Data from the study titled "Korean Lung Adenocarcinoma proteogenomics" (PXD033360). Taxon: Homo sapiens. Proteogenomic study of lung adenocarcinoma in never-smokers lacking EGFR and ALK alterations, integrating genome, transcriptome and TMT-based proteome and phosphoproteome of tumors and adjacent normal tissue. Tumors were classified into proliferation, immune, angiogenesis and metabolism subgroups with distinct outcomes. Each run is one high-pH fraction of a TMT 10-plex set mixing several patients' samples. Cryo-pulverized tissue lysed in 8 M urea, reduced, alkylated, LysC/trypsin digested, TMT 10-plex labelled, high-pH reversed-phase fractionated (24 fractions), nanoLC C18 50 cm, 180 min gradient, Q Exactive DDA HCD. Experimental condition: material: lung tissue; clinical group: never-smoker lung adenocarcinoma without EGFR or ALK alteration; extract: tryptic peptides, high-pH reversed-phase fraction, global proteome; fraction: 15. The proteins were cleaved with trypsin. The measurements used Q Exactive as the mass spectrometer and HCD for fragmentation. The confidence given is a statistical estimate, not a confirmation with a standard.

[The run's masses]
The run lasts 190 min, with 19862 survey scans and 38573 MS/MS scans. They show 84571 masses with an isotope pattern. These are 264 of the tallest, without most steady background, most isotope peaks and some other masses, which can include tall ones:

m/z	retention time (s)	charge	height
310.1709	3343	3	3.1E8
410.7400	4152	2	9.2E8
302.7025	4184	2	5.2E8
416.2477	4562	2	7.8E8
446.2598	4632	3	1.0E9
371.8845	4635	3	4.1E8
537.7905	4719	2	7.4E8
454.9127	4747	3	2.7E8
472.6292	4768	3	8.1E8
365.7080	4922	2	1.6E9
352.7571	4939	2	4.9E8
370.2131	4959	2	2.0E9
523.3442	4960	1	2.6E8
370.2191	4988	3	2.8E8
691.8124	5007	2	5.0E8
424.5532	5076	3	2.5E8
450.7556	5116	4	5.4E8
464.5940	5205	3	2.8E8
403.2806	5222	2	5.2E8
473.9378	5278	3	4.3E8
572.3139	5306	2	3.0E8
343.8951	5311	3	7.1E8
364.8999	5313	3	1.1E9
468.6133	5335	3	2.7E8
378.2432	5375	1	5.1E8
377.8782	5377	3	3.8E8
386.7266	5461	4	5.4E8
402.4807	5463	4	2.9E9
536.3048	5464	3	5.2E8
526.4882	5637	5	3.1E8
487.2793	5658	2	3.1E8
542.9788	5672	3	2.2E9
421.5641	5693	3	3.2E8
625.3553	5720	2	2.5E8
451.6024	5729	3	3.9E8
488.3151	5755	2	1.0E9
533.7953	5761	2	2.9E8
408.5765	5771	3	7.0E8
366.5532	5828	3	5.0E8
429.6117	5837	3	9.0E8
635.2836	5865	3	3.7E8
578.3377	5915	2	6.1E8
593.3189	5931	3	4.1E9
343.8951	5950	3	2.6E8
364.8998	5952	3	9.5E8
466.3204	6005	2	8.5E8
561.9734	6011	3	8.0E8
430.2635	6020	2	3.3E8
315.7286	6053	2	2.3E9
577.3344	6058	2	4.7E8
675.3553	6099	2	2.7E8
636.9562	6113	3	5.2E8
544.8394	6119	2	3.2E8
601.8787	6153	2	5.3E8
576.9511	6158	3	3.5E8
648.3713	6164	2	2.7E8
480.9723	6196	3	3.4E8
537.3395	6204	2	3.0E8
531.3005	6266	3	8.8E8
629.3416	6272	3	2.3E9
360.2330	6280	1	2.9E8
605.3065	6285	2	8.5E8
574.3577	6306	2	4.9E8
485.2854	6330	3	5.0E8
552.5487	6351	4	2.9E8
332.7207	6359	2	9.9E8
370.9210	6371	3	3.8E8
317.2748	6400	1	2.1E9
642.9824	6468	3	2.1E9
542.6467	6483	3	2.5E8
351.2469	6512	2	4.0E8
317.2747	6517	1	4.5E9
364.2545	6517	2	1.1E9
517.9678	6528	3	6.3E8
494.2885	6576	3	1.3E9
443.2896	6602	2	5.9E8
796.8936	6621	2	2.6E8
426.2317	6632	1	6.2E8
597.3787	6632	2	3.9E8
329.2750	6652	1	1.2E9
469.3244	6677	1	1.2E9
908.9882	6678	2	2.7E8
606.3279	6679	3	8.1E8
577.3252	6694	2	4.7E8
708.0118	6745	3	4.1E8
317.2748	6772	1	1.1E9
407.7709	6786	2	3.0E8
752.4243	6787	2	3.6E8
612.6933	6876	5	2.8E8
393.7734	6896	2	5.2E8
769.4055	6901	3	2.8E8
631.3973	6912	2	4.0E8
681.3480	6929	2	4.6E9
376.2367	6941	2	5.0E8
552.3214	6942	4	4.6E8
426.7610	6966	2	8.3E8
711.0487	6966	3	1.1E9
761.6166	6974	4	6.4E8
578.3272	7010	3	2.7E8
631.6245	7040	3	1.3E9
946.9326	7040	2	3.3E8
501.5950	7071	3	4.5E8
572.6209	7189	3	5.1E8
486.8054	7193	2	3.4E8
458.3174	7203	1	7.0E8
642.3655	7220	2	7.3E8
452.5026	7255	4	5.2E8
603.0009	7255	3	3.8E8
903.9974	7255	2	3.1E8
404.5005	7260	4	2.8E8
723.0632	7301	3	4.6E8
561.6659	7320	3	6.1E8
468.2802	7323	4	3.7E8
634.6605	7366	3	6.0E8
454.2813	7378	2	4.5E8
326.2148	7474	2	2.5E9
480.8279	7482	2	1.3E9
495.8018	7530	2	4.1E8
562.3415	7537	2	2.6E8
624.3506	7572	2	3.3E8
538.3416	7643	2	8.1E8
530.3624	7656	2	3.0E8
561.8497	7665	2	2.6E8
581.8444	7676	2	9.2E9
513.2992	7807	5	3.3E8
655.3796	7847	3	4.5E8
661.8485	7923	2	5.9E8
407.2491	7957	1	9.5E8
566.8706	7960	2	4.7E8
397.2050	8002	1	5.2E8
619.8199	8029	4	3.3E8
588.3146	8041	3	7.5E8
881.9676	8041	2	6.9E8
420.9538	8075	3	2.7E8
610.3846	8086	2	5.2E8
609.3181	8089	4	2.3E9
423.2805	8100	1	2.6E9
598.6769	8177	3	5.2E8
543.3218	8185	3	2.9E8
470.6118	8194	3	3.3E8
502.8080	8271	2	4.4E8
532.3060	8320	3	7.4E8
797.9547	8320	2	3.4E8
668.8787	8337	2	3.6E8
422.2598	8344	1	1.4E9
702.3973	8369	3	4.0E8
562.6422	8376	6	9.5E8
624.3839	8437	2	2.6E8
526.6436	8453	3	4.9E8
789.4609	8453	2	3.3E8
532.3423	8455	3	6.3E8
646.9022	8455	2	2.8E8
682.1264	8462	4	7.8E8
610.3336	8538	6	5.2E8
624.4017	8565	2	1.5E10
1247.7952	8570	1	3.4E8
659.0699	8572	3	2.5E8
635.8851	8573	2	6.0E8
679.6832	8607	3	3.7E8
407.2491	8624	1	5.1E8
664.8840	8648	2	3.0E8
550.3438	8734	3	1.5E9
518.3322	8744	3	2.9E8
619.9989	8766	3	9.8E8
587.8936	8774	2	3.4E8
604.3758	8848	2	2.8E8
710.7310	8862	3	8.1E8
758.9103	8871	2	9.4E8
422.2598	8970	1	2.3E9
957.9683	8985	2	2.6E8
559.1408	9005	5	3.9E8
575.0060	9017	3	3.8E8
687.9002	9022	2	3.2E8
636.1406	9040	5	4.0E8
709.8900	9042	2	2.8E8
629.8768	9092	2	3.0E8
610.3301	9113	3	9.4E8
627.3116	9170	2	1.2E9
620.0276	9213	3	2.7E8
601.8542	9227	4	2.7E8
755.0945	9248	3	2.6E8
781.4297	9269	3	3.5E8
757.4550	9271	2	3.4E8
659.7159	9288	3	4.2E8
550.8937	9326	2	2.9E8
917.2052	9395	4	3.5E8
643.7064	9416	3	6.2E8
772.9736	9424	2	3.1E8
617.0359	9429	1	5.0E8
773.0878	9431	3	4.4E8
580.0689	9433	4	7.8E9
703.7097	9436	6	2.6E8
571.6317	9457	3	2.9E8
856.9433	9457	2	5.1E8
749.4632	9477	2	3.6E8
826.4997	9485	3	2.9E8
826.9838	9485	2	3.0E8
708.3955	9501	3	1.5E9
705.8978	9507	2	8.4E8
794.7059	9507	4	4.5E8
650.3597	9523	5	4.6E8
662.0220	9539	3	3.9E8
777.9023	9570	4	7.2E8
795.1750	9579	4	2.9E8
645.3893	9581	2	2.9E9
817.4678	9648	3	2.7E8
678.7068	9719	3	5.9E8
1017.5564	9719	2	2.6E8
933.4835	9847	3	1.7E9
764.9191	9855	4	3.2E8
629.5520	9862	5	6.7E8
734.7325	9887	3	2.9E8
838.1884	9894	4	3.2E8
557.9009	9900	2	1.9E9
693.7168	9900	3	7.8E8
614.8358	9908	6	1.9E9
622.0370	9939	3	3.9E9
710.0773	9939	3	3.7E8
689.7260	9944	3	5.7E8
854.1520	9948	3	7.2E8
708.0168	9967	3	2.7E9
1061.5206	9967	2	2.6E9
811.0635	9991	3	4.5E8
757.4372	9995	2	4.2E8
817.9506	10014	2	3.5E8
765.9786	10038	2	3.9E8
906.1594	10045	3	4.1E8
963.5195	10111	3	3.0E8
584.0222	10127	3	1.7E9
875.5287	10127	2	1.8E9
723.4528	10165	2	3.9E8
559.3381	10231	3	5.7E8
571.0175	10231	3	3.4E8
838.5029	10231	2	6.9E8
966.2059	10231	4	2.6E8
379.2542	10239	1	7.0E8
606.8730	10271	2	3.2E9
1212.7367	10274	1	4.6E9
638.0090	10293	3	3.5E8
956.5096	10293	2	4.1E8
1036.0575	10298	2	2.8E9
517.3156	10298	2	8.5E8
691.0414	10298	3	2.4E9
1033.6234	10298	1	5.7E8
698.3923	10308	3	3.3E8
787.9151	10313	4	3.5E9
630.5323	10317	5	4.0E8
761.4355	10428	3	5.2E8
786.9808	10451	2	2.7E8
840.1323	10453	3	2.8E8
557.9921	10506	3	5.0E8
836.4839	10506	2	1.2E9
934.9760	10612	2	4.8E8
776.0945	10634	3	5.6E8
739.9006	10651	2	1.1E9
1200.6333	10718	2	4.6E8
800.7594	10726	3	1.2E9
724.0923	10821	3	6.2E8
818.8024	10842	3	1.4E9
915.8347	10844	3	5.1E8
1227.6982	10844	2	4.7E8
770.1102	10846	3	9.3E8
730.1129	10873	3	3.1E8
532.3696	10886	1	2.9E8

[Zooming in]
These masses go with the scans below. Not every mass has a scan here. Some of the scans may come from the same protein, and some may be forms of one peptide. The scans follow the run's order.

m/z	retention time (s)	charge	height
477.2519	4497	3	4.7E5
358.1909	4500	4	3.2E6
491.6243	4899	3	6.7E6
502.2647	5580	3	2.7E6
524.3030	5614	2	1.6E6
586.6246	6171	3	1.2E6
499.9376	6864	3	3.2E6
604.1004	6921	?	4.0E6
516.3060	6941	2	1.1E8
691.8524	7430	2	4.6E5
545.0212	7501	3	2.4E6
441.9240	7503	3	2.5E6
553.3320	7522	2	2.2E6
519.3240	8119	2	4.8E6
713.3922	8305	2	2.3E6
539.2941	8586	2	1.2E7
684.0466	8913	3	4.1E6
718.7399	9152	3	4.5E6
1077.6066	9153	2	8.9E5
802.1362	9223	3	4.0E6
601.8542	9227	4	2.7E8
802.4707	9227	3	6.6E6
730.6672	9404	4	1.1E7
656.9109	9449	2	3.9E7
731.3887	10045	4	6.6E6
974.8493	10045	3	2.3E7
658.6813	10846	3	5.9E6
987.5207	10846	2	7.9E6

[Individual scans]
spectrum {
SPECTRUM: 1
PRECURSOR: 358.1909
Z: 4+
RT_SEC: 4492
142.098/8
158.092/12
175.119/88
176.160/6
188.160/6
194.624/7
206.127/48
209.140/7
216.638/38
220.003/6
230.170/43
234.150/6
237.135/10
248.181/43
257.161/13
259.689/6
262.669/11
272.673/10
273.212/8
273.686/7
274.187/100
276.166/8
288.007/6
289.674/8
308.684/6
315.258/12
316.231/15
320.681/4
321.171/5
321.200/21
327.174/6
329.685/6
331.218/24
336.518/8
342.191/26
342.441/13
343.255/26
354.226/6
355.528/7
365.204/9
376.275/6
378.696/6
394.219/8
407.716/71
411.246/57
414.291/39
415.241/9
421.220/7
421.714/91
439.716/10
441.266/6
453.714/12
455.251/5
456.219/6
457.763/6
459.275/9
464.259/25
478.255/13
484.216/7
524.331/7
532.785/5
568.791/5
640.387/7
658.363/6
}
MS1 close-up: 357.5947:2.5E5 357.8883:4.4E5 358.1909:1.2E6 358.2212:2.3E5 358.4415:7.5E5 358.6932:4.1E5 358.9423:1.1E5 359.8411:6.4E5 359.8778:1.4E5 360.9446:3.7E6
Fragment ions:
175.119	y1
274.187	y2
411.246	y3
206.127	y3^2
524.331	y4
262.669	y4^2
453.714	b5^2
158.092	y1-NH3
257.161	y2-NH3
394.219	y3-NH3
331.218	a1
478.255	a2
342.191	prec-CH4SO^4
230.170	tag ion
342.441	prec-CH4SO^4 13C
Candidates:
1. (tmt)-EM(ox)RDELHVR 0.98
Source protein: E3 UFM1-protein ligase 1 (UFL1, O94874)

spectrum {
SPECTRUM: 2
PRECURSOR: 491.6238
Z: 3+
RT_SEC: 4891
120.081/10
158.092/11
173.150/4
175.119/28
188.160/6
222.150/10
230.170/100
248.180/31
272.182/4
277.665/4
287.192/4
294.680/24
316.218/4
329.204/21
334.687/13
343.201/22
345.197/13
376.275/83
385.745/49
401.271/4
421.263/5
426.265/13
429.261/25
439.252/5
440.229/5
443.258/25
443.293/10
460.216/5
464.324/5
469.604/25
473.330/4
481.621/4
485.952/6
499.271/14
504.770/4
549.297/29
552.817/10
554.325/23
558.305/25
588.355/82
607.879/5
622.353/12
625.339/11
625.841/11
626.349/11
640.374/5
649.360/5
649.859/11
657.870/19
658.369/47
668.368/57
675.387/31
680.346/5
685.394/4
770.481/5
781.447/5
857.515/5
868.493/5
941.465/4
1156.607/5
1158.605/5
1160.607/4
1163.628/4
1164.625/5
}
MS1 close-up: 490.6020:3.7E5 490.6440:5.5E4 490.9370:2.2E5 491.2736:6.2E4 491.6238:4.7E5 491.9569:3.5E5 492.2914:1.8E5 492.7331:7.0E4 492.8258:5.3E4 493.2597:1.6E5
Fragment ions:
376.275	y1
588.355	y3
294.680	y3^2
675.387	y4
287.192	b1
443.293	b2
222.150	b2^2
685.394	b4
343.201	b4^2
443.258	b6^2
549.297	b8^2
426.265	b2-NH3
554.325	b3-NH3
277.665	b3-NH3^2
668.368	b4-NH3
334.687	b4-NH3^2
781.447	b5-NH3
485.952	prec-NH3^3
230.170	tag ion
Candidates:
1. (tmt)-GRQNISPDK(tmt) 0.99
Source protein: Cytoplasmic dynein 1 heavy chain 1 (DYNC1H1, Q14204)

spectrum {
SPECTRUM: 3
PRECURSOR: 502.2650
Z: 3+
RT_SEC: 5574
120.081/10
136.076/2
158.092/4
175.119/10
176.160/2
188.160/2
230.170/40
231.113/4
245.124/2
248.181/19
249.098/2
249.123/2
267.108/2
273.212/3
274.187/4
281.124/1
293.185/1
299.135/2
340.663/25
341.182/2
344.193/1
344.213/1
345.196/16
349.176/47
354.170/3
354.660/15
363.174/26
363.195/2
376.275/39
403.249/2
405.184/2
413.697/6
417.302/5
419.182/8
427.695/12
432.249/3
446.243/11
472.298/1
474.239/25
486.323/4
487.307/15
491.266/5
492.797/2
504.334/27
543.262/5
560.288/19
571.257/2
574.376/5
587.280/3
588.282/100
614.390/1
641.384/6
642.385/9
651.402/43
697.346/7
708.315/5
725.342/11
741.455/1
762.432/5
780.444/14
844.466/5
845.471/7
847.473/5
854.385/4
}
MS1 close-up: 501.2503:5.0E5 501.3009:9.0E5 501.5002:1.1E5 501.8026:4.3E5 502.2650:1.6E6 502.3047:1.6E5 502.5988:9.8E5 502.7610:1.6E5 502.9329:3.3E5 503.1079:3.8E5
Fragment ions:
376.275	y1
504.334	y2
651.402	y3
780.444	y4
345.196	b1
474.239	b2
588.282	b3
725.342	b4
363.174	b4^2
854.385	b5
427.695	b5^2
486.323	y2-H2O
487.307	y2-NH3
762.432	y4-H2O
571.257	b3-NH3
708.315	b4-NH3
354.170	b4-H2O^2
354.660	b4-NH3^2
419.182	b5-NH3^2
446.243	a2
560.288	a3
697.346	a4
249.098	int HE-H2O
267.108	int HE
120.081	Imm-F
230.170	tag ion
Candidates:
1. (tmt)-DENHEFQK(tmt) 0.99
Source protein: Guanylate-binding protein 4 (GBP4, Q96PP9)

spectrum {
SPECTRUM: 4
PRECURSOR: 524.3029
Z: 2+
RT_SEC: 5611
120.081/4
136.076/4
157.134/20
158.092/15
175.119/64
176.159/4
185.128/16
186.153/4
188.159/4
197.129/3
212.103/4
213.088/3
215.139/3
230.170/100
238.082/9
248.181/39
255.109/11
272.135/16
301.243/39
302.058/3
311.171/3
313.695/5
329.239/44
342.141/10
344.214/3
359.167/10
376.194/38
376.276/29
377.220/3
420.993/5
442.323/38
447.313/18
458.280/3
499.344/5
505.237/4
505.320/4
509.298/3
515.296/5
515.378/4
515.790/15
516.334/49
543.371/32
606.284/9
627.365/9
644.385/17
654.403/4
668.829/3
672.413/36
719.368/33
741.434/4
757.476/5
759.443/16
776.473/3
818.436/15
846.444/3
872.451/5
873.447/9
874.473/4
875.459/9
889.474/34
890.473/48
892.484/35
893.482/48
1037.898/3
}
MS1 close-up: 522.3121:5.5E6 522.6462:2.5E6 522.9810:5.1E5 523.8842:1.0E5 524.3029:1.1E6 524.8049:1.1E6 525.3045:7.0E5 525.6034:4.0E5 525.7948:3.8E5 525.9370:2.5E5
Fragment ions:
175.119	y1
376.194	y3
505.237	y4
606.284	y5
719.368	y6
329.239	b1
442.323	b2
543.371	b3
672.413	b4
759.443	b5
158.092	y1-NH3
272.135	y2-NH3
359.167	y3-NH3
654.403	b4-H2O
741.434	b5-H2O
301.243	a1
515.378	a3
515.296	prec-H2O^2
515.790	prec-NH3^2
197.129	int LT-H2O
215.139	int LT
230.170	tag ion
Candidates:
1. (tmt)-VLTESNR 0.99
Source protein: Copper-transporting ATPase 1 (ATP7A, Q04656)

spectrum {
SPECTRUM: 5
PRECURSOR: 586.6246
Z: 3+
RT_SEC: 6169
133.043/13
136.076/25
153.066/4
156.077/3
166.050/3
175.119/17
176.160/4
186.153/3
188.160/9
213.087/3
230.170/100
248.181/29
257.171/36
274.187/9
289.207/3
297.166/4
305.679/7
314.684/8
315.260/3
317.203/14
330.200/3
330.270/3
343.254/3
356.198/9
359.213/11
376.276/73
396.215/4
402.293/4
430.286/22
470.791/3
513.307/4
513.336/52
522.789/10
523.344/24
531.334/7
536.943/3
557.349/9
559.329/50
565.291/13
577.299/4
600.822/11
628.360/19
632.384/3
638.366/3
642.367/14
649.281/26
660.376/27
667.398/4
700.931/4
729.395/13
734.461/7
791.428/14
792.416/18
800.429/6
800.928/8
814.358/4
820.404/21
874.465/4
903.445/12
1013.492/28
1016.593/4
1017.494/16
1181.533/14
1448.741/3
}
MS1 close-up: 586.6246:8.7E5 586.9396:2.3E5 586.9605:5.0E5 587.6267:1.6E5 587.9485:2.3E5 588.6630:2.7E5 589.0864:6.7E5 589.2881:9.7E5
Fragment ions:
376.276	y1
513.336	y2
257.171	y2^2
628.360	y3
314.684	y3^2
791.428	y4
396.215	y4^2
317.203	b1
430.286	b2
559.329	b3
660.376	b4
820.404	b5
305.679	y3-H2O^2
874.465	y5-CH4SO
1181.533	y7-H2O
642.367	b4-H2O
903.445	b6-CH4SO
289.207	a1
402.293	a2
531.334	a3
632.384	a4
792.416	a5
565.291	prec-CH4SO^3
133.043	Imm-C(cam)
136.076	Imm-Y
230.170	tag ion
Candidates:
1. (tmt)-SLETC(cam)M(ox)YDHK(tmt) 0.99
Source protein: Cytoplasmic dynein 1 heavy chain 1 (DYNC1H1, Q14204)

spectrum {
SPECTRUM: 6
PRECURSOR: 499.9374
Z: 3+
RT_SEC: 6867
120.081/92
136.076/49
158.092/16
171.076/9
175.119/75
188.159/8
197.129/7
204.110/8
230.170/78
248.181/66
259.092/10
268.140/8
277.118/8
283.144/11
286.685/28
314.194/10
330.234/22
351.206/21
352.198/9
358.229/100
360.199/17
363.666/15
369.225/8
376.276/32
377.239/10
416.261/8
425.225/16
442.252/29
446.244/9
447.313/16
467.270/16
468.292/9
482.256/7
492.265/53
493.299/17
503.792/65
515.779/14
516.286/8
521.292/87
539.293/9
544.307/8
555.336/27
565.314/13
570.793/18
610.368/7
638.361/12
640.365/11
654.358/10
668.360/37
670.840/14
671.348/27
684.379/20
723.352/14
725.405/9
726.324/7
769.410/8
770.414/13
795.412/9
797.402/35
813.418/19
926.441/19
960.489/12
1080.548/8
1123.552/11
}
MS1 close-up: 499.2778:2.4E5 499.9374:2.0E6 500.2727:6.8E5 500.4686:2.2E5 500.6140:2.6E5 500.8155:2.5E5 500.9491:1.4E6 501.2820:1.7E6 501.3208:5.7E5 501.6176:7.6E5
Fragment ions:
175.119	y1
286.685	y4^2
351.206	y5^2
570.793	y8^2
358.229	b1
521.292	b2
668.360	b3
797.402	b4
926.441	b5
158.092	y1-NH3
314.194	y2-NH3
442.252	y3-NH3
555.336	y4-NH3
684.379	y5-NH3
813.418	y6-NH3
960.489	y7-NH3
1123.552	y8-NH3
330.234	a1
493.299	a2
640.365	a3
769.410	a4
259.092	int EE
277.118	int FE
120.081	Imm-F
136.076	Imm-Y
230.170	tag ion
Candidates:
1. (tmt)-QYFEEIQRR 0.99
Source protein: Nuclear receptor coactivator 5 (NCOA5, Q9HCD5)

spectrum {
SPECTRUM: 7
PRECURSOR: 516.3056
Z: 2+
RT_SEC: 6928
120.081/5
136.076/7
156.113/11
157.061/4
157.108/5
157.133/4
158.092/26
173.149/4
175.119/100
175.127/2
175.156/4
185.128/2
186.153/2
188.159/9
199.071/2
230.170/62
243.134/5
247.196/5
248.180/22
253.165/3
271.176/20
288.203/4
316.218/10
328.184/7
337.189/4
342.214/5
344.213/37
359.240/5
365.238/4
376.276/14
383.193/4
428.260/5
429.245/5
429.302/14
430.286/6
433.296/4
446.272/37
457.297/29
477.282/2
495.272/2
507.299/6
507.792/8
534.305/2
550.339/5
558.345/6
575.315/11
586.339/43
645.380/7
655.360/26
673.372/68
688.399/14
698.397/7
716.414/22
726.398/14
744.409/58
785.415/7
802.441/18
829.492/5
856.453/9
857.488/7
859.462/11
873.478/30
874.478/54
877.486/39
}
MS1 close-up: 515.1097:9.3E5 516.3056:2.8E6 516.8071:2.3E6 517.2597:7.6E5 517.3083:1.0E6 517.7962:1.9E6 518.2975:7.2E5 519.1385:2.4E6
Fragment ions:
175.119	y1
288.203	y2
359.240	y3
446.272	y4
575.315	y5
688.399	y6
344.213	b1
457.297	b2
586.339	b3
673.372	b4
744.409	b5
857.488	b6
157.108	y1-H2O
158.092	y1-NH3
271.176	y2-NH3
342.214	y3-NH3
428.260	y4-H2O
429.245	y4-NH3
655.360	b4-H2O
726.398	b5-H2O
316.218	a1
429.302	a2
558.345	a3
645.380	a4
716.414	a5
829.492	a6
507.299	prec-H2O^2
507.792	prec-NH3^2
157.133	int AL-CO
185.128	int AL
243.134	int LE
230.170	tag ion
Candidates:
1. (tmt)-NLESALR 0.99
Source protein: Cytoplasmic dynein 1 heavy chain 1 (DYNC1H1, Q14204)

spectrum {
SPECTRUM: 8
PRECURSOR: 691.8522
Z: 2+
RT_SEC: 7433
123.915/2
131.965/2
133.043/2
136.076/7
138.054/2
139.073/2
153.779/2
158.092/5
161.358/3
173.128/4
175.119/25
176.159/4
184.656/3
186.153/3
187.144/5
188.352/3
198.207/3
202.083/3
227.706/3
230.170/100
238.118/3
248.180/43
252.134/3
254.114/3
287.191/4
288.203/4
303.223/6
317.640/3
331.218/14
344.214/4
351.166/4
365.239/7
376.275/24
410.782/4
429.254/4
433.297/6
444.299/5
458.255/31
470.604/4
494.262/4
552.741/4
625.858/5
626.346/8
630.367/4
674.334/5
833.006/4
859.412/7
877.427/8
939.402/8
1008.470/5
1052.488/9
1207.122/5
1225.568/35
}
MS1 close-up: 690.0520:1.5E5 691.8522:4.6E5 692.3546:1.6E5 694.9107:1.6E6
Fragment ions:
175.119	y1
288.203	y2
939.402	y8
1052.488	y9
331.218	b1
444.299	b2
630.367	b4
877.427	b6
1008.470	b7
158.092	y1-NH3
859.412	b6-H2O
303.223	a1
133.043	Imm-C(cam)
230.170	tag ion
Candidates:
1. (tmt)-TIGEC(cam)SMSLR 0.99
Source protein: Tandem C2 domains nuclear protein (TC2N, Q8N9U0)

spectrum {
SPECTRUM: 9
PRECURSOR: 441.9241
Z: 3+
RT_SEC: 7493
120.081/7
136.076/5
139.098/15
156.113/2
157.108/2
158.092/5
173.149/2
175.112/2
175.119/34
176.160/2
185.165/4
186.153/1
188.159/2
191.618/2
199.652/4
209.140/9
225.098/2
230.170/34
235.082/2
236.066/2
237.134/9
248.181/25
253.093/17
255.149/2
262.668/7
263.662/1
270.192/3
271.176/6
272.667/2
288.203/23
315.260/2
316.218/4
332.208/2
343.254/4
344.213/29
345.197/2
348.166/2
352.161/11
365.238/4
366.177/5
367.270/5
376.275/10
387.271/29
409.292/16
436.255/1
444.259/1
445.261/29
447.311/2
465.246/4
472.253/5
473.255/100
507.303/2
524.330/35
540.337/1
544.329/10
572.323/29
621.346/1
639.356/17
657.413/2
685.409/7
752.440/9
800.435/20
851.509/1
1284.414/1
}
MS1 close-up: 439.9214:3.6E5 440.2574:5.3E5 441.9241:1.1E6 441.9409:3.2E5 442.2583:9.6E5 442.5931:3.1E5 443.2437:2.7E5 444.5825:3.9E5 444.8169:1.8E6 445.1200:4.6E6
Fragment ions:
175.119	y1
288.203	y2
387.271	y3
524.330	y4
262.668	y4^2
639.356	y5
752.440	y6
851.509	y7
344.213	b1
473.255	b2
572.323	b3
685.409	b4
800.435	b5
157.108	y1-H2O
158.092	y1-NH3
270.192	y2-H2O
271.176	y2-NH3
507.303	y4-NH3
621.346	y5-H2O
316.218	a1
445.261	a2
544.329	a3
657.413	a4
209.140	int HV-CO
225.098	int DH-CO
237.134	int HV
253.093	int DH
352.161	int DHV
366.177	int LDH
465.246	int VLDH
230.170	tag ion
Candidates:
1. (tmt)-NEVLDHVLR 0.99
Source protein: Cytoplasmic dynein 1 heavy chain 1 (DYNC1H1, Q14204)

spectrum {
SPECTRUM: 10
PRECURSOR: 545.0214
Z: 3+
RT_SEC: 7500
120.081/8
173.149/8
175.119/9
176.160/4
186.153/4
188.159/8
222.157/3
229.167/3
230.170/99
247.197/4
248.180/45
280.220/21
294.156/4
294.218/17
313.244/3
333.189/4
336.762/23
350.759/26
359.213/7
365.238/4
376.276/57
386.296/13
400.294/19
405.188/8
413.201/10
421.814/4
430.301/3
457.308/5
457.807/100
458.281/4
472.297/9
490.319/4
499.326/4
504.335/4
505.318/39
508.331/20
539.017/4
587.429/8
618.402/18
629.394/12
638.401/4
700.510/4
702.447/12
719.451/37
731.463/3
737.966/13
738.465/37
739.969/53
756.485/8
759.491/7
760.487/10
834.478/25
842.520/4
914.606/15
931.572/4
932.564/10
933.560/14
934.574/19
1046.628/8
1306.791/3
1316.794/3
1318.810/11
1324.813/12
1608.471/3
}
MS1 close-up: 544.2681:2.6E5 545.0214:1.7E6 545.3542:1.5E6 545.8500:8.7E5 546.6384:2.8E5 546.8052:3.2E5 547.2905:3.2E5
Fragment ions:
376.276	y1
505.318	y2
618.402	y3
719.451	y4
834.478	y5
1046.628	y7
587.429	b1
294.218	b1^2
700.510	b2
350.759	b2^2
400.294	b3^2
914.606	b4
457.807	b4^2
508.331	b5^2
629.394	b7^2
499.326	b5-H2O^2
539.017	prec-H2O^3
230.170	tag ion
Candidates:
1. (tmt)-K(tmt)LVDTIEK(tmt) 0.99
Source protein: Guanylate-binding protein 4 (GBP4, Q96PP9)

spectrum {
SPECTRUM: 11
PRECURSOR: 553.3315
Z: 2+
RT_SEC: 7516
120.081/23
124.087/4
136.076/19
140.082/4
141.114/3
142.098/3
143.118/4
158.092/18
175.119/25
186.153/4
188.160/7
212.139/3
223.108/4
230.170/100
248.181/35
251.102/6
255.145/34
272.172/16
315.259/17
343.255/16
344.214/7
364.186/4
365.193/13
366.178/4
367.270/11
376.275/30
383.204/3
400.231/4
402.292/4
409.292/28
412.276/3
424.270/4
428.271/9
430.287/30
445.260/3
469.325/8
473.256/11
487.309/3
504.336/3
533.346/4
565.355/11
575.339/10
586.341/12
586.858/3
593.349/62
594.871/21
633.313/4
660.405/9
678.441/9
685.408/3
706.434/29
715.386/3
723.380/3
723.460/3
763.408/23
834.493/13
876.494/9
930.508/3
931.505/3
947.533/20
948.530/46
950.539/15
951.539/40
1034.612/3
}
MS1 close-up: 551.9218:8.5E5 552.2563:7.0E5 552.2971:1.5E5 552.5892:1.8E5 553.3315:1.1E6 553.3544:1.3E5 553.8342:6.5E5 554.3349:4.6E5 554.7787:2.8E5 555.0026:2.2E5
Fragment ions:
175.119	y1
272.172	y2
400.231	y3
763.408	y6
343.255	b1
430.287	b2
593.349	b3
706.434	b4
834.493	b5
158.092	y1-NH3
255.145	y2-NH3
383.204	y3-NH3
412.276	b2-H2O
575.339	b3-H2O
315.259	a1
402.292	a2
565.355	a3
678.441	a4
364.186	int SYI
136.076	Imm-Y
230.170	tag ion
Candidates:
1. (tmt)-LSYIQPR 0.99
Source protein: Tandem C2 domains nuclear protein (TC2N, Q8N9U0)

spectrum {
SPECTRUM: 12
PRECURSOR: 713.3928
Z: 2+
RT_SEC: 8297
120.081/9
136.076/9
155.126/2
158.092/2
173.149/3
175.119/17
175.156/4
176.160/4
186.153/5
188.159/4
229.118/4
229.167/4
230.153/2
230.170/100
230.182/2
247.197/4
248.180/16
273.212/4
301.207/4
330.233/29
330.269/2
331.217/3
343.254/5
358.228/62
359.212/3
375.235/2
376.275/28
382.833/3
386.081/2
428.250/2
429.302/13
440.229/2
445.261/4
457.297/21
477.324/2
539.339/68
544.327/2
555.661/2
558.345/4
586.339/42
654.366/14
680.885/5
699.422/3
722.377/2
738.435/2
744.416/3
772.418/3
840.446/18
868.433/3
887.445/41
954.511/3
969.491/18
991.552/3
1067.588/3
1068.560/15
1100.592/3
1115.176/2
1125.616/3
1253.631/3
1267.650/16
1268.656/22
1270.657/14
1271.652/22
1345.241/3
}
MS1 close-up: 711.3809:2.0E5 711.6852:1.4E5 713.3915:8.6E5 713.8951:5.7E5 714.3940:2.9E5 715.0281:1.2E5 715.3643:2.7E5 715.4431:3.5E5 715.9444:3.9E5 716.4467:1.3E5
Fragment ions:
376.275	y1
539.339	y2
654.366	y3
840.446	y4
969.491	y5
1068.560	y6
358.228	b1
457.297	b2
586.339	b3
772.418	b4
887.445	b5
330.233	a1
429.302	a2
558.345	a3
229.118	int VE
136.076	Imm-Y
230.170	tag ion
Candidates:
1. (tmt)-QVEWDYK(tmt) 0.99
Source protein: Guanylate-binding protein 4 (GBP4, Q96PP9)

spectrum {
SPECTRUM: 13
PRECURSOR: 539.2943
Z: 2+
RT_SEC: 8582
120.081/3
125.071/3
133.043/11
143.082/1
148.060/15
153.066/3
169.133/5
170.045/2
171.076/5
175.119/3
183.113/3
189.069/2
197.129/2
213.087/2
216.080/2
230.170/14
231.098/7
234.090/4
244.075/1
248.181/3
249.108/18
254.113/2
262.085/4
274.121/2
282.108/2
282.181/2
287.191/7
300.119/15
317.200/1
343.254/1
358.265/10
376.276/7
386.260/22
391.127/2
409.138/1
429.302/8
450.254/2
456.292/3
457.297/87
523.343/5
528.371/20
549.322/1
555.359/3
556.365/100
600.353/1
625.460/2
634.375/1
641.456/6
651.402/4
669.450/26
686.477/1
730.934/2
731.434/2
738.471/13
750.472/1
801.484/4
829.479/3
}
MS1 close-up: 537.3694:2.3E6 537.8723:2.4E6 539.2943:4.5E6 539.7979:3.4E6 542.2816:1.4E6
Fragment ions:
148.060	y1
249.108	y2
409.138	y3
287.191	b1
386.260	b2
457.297	b3
556.365	b4
669.450	b5
829.479	b6
231.098	y2-H2O
391.127	y3-H2O
358.265	a2
429.302	a3
528.371	a4
641.456	a5
801.484	a6
234.090	int C(cam)T-CO
244.075	int C(cam)T-H2O
262.085	int C(cam)T
274.121	int LC(cam)
133.043	Imm-C(cam)
230.170	tag ion
Candidates:
1. (tmt)-GVAVLC(cam)TE 0.99
Source protein: Cytoplasmic dynein 1 heavy chain 1 (DYNC1H1, Q14204)

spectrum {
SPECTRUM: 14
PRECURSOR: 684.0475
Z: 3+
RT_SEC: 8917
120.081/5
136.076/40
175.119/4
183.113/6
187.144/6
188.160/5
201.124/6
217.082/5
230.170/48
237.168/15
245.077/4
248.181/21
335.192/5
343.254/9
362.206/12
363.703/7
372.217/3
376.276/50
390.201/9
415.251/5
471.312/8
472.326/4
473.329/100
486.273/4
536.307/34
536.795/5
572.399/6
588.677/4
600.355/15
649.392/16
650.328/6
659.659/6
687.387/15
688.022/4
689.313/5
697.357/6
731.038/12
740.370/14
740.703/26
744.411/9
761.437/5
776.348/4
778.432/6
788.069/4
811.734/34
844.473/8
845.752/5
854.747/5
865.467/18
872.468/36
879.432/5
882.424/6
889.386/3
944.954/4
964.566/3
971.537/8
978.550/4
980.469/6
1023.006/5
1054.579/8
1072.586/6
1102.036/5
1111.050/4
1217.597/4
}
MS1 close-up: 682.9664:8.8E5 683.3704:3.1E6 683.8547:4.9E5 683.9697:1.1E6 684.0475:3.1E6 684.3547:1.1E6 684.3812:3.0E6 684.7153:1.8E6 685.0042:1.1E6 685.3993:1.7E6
Fragment ions:
376.276	y1
536.307	y2
649.392	y3
778.432	y4
865.467	y5
978.550	y6
343.254	b1
471.312	b2
600.355	b3
687.387	b4
744.411	b5
872.468	b6
971.537	b7
1072.586	b8
1054.579	b8-H2O
844.473	a6
230.170	tag ion
Candidates:
1. (tmt)-LQESGQVTISELC(cam)K(tmt) 0.99
Source protein: E3 UFM1-protein ligase 1 (UFL1, O94874)

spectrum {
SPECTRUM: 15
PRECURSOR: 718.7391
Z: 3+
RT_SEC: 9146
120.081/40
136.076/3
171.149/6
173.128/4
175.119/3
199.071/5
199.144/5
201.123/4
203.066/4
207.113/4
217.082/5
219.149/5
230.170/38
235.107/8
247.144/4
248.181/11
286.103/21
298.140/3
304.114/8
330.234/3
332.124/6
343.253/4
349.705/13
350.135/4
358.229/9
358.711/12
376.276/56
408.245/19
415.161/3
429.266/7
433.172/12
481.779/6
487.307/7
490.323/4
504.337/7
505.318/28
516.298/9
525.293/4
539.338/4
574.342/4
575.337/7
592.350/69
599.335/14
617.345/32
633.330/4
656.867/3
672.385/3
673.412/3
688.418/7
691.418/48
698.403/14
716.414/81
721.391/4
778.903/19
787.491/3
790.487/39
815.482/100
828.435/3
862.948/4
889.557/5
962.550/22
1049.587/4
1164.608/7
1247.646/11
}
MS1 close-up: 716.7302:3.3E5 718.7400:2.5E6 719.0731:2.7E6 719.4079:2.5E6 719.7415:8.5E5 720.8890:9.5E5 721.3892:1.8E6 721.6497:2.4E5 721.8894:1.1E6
Fragment ions:
376.276	y1
505.318	y2
592.350	y3
691.418	y4
790.487	y5
889.557	y6
358.229	b1
429.266	b2
516.298	b3
617.345	b4
716.414	b5
815.482	b6
962.550	b7
1049.587	b8
1164.608	b9
487.307	y2-H2O
574.342	y3-H2O
673.412	y4-H2O
599.335	b4-H2O
698.403	b5-H2O
1247.646	b10-H2O
330.234	a1
688.418	a5
787.491	a6
171.149	int VV-CO
173.128	int TV-CO
199.071	int DT-H2O
199.144	int VV
201.123	int TV
203.066	int SD
207.113	int FS-CO
217.082	int DT
219.149	int VF-CO
235.107	int FS
247.144	int VF
286.103	int SDT-H2O
304.114	int SDT
332.124	int FSD-H2O
350.135	int FSD
120.081	Imm-F
230.170	tag ion
Candidates:
1. (tmt)-QASTVVFSDTVVVSEK(tmt) 0.99
Source protein: E3 UFM1-protein ligase 1 (UFL1, O94874)

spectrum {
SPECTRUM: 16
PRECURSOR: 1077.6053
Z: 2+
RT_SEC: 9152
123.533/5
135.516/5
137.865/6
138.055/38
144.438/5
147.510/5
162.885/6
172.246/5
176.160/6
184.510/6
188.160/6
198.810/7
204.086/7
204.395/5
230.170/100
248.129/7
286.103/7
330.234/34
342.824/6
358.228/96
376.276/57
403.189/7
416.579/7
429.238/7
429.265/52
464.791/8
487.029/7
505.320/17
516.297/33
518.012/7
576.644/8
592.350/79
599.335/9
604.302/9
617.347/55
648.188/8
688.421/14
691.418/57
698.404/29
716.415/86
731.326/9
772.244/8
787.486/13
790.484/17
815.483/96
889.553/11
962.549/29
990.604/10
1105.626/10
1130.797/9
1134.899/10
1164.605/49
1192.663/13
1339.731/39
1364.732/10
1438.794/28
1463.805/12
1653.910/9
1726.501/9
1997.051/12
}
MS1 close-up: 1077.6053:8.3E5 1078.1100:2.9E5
Same neutral mass as scan 15, at another charge and at about the same time. Recurring here: scan 15's b7, b9, y1, y2, y3, y4, y5 and y6.
Fragment ions:
376.276	y1
505.320	y2
592.350	y3
691.418	y4
790.484	y5
889.553	y6
990.604	y7
1105.626	y8
1192.663	y9
1339.731	y10
1438.794	y11
358.228	b1
429.265	b2
516.297	b3
617.347	b4
716.415	b5
815.483	b6
962.549	b7
1164.605	b9
1364.732	b11
1463.805	b12
599.335	b4-H2O
698.404	b5-H2O
330.234	a1
688.421	a5
787.486	a6
230.170	tag ion
Candidates:
1. (tmt)-QASTVVFSDTVVVSEK(tmt) 0.99
Source protein: E3 UFM1-protein ligase 1 (UFL1, O94874)

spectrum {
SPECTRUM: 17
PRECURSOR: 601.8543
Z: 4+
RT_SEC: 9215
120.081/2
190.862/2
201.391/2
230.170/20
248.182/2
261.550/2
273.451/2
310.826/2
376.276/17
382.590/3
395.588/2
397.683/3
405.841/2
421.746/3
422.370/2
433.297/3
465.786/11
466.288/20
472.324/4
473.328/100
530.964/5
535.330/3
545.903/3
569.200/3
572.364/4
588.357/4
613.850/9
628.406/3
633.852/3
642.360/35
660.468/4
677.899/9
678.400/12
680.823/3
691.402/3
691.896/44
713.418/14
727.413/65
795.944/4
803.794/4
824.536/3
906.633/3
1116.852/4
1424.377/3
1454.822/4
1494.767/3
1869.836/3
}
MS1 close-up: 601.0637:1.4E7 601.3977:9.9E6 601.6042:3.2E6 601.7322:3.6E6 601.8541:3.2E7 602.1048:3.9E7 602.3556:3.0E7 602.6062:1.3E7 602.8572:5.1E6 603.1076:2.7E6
Fragment ions:
376.276	y1
473.328	y2
588.357	y3
613.850	b9^2
642.360	b10^2
691.896	b11^2
727.413	b12^2
795.944	b13^2
530.964	b13^3
633.852	b10-NH3^2
230.170	tag ion
Candidates:
1. (tmt)-ALERLEGVEGVAHIIDPK(tmt) 0.90
Source protein: Cytoplasmic dynein 1 heavy chain 1 (DYNC1H1, Q14204)

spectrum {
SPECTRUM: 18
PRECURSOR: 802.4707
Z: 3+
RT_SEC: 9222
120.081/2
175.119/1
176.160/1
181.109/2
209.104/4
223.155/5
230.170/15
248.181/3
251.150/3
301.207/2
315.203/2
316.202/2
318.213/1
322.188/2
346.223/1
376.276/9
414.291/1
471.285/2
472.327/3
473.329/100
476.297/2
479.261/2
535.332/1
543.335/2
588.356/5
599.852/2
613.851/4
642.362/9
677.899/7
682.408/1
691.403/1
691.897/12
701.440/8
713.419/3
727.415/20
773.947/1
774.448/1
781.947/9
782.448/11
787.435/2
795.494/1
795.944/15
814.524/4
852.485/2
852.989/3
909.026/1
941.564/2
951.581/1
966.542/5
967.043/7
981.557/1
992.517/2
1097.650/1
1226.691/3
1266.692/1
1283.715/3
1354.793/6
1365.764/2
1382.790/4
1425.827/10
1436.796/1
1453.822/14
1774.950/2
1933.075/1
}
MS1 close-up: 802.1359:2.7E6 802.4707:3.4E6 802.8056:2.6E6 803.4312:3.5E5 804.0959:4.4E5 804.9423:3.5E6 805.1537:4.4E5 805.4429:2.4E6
Fragment ions:
376.276	y1
473.329	y2
588.356	y3
701.440	y4
814.524	y5
951.581	y6
476.297	y6^2
301.207	b1
414.291	b2
543.335	b3
941.564	b6
471.285	b6^2
1097.650	b8
1226.691	b9
613.851	b9^2
1283.715	b10
642.362	b10^2
1382.790	b11
691.897	b11^2
1453.822	b12
727.415	b12^2
795.944	b13^2
852.485	b14^2
909.026	b15^2
966.542	b16^2
682.408	b4-NH3
795.494	b5-NH3
981.557	b7-NH3
1266.692	b10-NH3
1365.764	b11-NH3
1436.796	b12-NH3
787.435	b13-NH3^2
1354.793	a11
1425.827	a12
181.109	int AH-CO
209.104	int AH
223.155	int HI-CO
251.150	int HI
322.188	int AHI
479.261	int HIID
230.170	tag ion
852.989	b14^2 13C
967.043	b16^2 13C
Candidates:
1. (tmt)-ALERLEGVEGVAHIIDPK(tmt) picked at isotope +1 0.99
Source protein: Cytoplasmic dynein 1 heavy chain 1 (DYNC1H1, Q14204)

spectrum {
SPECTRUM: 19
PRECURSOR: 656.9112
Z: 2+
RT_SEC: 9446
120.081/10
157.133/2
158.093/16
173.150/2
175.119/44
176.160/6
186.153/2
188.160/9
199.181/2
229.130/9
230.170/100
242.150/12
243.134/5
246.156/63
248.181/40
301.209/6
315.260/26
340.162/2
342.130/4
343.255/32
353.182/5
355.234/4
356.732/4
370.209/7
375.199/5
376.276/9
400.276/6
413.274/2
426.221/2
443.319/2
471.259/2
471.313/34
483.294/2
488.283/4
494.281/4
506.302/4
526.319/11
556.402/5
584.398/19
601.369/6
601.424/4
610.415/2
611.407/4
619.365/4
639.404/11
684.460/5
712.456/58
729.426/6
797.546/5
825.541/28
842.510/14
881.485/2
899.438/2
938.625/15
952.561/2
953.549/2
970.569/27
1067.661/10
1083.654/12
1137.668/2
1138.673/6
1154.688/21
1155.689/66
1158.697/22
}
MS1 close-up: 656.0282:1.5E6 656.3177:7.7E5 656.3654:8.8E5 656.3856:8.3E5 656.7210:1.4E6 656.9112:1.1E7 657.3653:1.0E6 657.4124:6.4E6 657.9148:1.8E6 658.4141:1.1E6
Fragment ions:
175.119	y1
246.156	y2
375.199	y3
488.283	y4
601.369	y5
729.426	y6
842.510	y7
970.569	y8
343.255	b1
471.313	b2
584.398	b3
712.456	b4
825.541	b5
938.625	b6
1067.661	b7
158.093	y1-NH3
229.130	y2-NH3
471.259	y4-NH3
952.561	y8-H2O
953.549	y8-NH3
315.260	a1
443.319	a2
556.402	a3
684.460	a4
797.546	a5
242.150	int QL
243.134	int LE
355.234	int LQI
370.209	int QLQ
483.294	int QLQI
230.170	tag ion
Candidates:
1. (tmt)-IQLQILEAR 0.99
Source protein: Tandem C2 domains nuclear protein (TC2N, Q8N9U0)

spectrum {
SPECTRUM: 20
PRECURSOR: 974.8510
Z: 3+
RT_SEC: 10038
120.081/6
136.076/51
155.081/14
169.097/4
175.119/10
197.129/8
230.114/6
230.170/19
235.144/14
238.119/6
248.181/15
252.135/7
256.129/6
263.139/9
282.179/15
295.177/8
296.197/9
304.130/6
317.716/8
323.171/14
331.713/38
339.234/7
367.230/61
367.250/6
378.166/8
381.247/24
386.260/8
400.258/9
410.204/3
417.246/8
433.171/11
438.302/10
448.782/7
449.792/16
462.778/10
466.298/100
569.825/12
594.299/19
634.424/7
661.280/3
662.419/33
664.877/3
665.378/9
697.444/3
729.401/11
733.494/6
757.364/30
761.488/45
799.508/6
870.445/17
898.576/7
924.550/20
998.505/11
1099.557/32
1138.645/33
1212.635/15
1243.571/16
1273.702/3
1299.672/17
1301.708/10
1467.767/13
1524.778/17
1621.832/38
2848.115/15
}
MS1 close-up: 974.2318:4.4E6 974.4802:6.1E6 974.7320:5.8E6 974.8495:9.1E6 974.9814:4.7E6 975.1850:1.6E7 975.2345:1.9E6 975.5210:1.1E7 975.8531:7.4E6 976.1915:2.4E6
Fragment ions:
175.119	y1
594.299	y5
757.364	y6
870.445	y7
998.505	y8
1099.557	y9
1212.635	y10
1299.672	y11
1467.767	y13
1524.778	y14
1621.832	y15
367.230	b1
466.298	b2
282.179	b3^2
662.419	b4
331.713	b4^2
761.488	b5
381.247	b5^2
924.550	b6
462.778	b6^2
1138.645	b8
569.825	b8^2
1301.708	b9
339.234	a1
438.302	a2
634.424	a4
733.494	a5
155.081	int PG
169.097	int PA
197.129	int VP
230.114	int TQ
235.144	int VY-CO
238.119	int PAS-H2O
252.135	int PGP
256.129	int PAS
263.139	int VY
296.197	int VPV
323.171	int PGPA
378.166	int YVD
410.204	int PGPAS
433.171	int DYPG
120.081	Imm-F
136.076	Imm-Y
230.170	tag ion
Candidates:
1. (tmt)-HVPVVYVDYPGPASLTQIYGTFNR 0.99
Source protein: Cytoplasmic dynein 1 heavy chain 1 (DYNC1H1, Q14204)

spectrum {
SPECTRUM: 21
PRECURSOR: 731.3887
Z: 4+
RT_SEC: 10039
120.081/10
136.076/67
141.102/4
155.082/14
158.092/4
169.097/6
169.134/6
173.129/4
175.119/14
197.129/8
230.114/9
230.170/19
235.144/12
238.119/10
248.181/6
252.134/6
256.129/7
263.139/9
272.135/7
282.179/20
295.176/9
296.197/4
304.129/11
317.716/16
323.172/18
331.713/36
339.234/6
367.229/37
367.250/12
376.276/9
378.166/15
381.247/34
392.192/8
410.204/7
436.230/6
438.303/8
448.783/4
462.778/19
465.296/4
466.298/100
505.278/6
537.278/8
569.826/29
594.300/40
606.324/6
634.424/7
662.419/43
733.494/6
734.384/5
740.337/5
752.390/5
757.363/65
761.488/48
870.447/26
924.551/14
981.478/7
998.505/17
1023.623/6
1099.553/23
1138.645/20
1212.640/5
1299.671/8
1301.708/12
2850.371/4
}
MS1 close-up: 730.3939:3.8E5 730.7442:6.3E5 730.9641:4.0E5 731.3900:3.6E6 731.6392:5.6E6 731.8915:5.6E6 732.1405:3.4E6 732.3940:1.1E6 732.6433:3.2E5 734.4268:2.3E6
The same neutral mass as scan 20, at another charge and at about the same time. Recurring here: scan 20's y1, y5, y6, y7, y8, y9, y10 and y11.
Fragment ions:
175.119	y1
436.230	y3
537.278	y4
594.300	y5
757.363	y6
870.447	y7
998.505	y8
1099.553	y9
1212.640	y10
1299.671	y11
734.384	y13^2
367.229	b1
466.298	b2
282.179	b3^2
662.419	b4
331.713	b4^2
761.488	b5
381.247	b5^2
924.551	b6
462.778	b6^2
1023.623	b7
1138.645	b8
569.826	b8^2
1301.708	b9
158.092	y1-NH3
272.135	y2-NH3
740.337	y6-NH3
981.478	y8-NH3
339.234	a1
438.303	a2
634.424	a4
733.494	a5
141.102	int PA-CO
155.082	int PG
169.097	int PA
169.134	int VP-CO
197.129	int VP
230.114	int TQ
235.144	int VY-CO
238.119	int PAS-H2O
252.134	int PGP
256.129	int PAS
263.139	int VY
296.197	int VPV
323.172	int PGPA
378.166	int YVD
410.204	int PGPAS
120.081	Imm-F
136.076	Imm-Y
230.170	tag ion
Candidates:
1. (tmt)-HVPVVYVDYPGPASLTQIYGTFNR 0.99
Source protein: Cytoplasmic dynein 1 heavy chain 1 (DYNC1H1, Q14204)

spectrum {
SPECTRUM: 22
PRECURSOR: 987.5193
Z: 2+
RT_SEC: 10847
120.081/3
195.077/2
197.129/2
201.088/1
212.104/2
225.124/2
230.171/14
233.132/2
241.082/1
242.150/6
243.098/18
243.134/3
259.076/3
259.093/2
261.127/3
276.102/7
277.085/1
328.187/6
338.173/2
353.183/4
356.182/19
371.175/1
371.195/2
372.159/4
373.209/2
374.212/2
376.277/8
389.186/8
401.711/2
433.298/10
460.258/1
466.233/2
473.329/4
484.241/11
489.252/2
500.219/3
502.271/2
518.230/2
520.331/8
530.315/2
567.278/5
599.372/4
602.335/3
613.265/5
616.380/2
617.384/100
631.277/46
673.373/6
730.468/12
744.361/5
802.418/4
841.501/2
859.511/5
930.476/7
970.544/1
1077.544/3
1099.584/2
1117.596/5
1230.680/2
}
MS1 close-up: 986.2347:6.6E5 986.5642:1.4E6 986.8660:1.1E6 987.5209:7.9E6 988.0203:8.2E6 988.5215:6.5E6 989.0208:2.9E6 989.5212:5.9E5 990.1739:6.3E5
Fragment ions:
376.277	y1
433.298	y2
520.331	y3
617.384	y4
730.468	y5
859.511	y6
1117.596	y8
1230.680	y9
243.098	b2
356.182	b3
484.241	b4
631.277	b5
744.361	b6
599.372	y4-H2O
841.501	y6-H2O
970.544	y7-H2O
1099.584	y8-H2O
338.173	b3-H2O
466.233	b4-H2O
567.278	b5-CH4SO
613.265	b5-H2O
328.187	a3
225.124	int EL-H2O
233.132	int M(ox)L-CO
241.082	int EE-H2O
242.150	int LQ
243.134	int EL
259.093	int EE
261.127	int M(ox)L
276.102	int QM(ox)
353.183	int ELQ-H2O
371.195	int ELQ
374.212	int M(ox)LL
389.186	int LQM(ox)
502.271	int LQM(ox)L
518.230	int ELQM(ox)
230.171	tag ion
Candidates:
1. (ac)-AELQM(ox)LLEEEIPSGK(tmt) 0.99
Source protein: Abl interactor 1 (ABI1, Q8IZP0)

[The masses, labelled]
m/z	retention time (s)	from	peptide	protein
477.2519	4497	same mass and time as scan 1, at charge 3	(tmt)-EM(ox)RDELHVR	UFL1
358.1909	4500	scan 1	(tmt)-EM(ox)RDELHVR	UFL1
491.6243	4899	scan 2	(tmt)-GRQNISPDK(tmt)	DYNC1H1
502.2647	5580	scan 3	(tmt)-DENHEFQK(tmt)	GBP4
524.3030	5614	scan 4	(tmt)-VLTESNR	ATP7A
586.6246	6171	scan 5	(tmt)-SLETC(cam)M(ox)YDHK(tmt)	DYNC1H1
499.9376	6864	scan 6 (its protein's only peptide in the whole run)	(tmt)-QYFEEIQRR	NCOA5 (rests on one peptide)
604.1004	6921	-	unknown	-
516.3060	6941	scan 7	(tmt)-NLESALR	DYNC1H1
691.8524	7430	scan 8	(tmt)-TIGEC(cam)SMSLR	TC2N
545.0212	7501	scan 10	(tmt)-K(tmt)LVDTIEK(tmt)	GBP4
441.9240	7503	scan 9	(tmt)-NEVLDHVLR	DYNC1H1
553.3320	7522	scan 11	(tmt)-LSYIQPR	TC2N
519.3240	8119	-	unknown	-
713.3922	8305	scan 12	(tmt)-QVEWDYK(tmt)	GBP4
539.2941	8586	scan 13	(tmt)-GVAVLC(cam)TE	DYNC1H1
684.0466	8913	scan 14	(tmt)-LQESGQVTISELC(cam)K(tmt)	UFL1
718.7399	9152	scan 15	(tmt)-QASTVVFSDTVVVSEK(tmt)	UFL1
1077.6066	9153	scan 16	(tmt)-QASTVVFSDTVVVSEK(tmt)	UFL1
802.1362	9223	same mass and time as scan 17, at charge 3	(tmt)-ALERLEGVEGVAHIIDPK(tmt)	DYNC1H1
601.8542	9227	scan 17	(tmt)-ALERLEGVEGVAHIIDPK(tmt)	DYNC1H1
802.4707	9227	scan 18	(tmt)-ALERLEGVEGVAHIIDPK(tmt) picked at isotope +1	DYNC1H1
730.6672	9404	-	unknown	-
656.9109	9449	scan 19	(tmt)-IQLQILEAR	TC2N
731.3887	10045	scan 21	(tmt)-HVPVVYVDYPGPASLTQIYGTFNR	DYNC1H1
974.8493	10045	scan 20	(tmt)-HVPVVYVDYPGPASLTQIYGTFNR	DYNC1H1
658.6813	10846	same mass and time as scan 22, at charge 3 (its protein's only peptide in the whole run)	(ac)-AELQM(ox)LLEEEIPSGK(tmt)	ABI1 (rests on one peptide)
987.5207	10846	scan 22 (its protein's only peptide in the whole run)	(ac)-AELQM(ox)LLEEEIPSGK(tmt)	ABI1 (rests on one peptide)

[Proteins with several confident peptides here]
- Scans 1, 14, 15 and 16: 3 peptides of E3 UFM1-protein ligase 1 (UFL1, O94874). These scans cover residues 65-73, 131-144 and 352-367 of its 794 residues.
- Scans 2, 5, 7, 9, 13, 17, 18, 20 and 21: 7 peptides of Cytoplasmic dynein 1 heavy chain 1 (DYNC1H1, Q14204). These scans cover residues 863-872, 2240-2257, 2730-2753, 2913-2921, 3622-3628, 4229-4237 and 4639-4646 of its 4646 residues.
- Scans 3, 10 and 12: 3 peptides of Guanylate-binding protein 4 (GBP4, Q96PP9). These scans cover residues 389-404 and 456-462 of its 640 residues.
- Scans 8, 11 and 19: 3 peptides of Tandem C2 domains nuclear protein (TC2N, Q8N9U0). These scans cover residues 82-88, 320-329 and 368-376 of its 490 residues.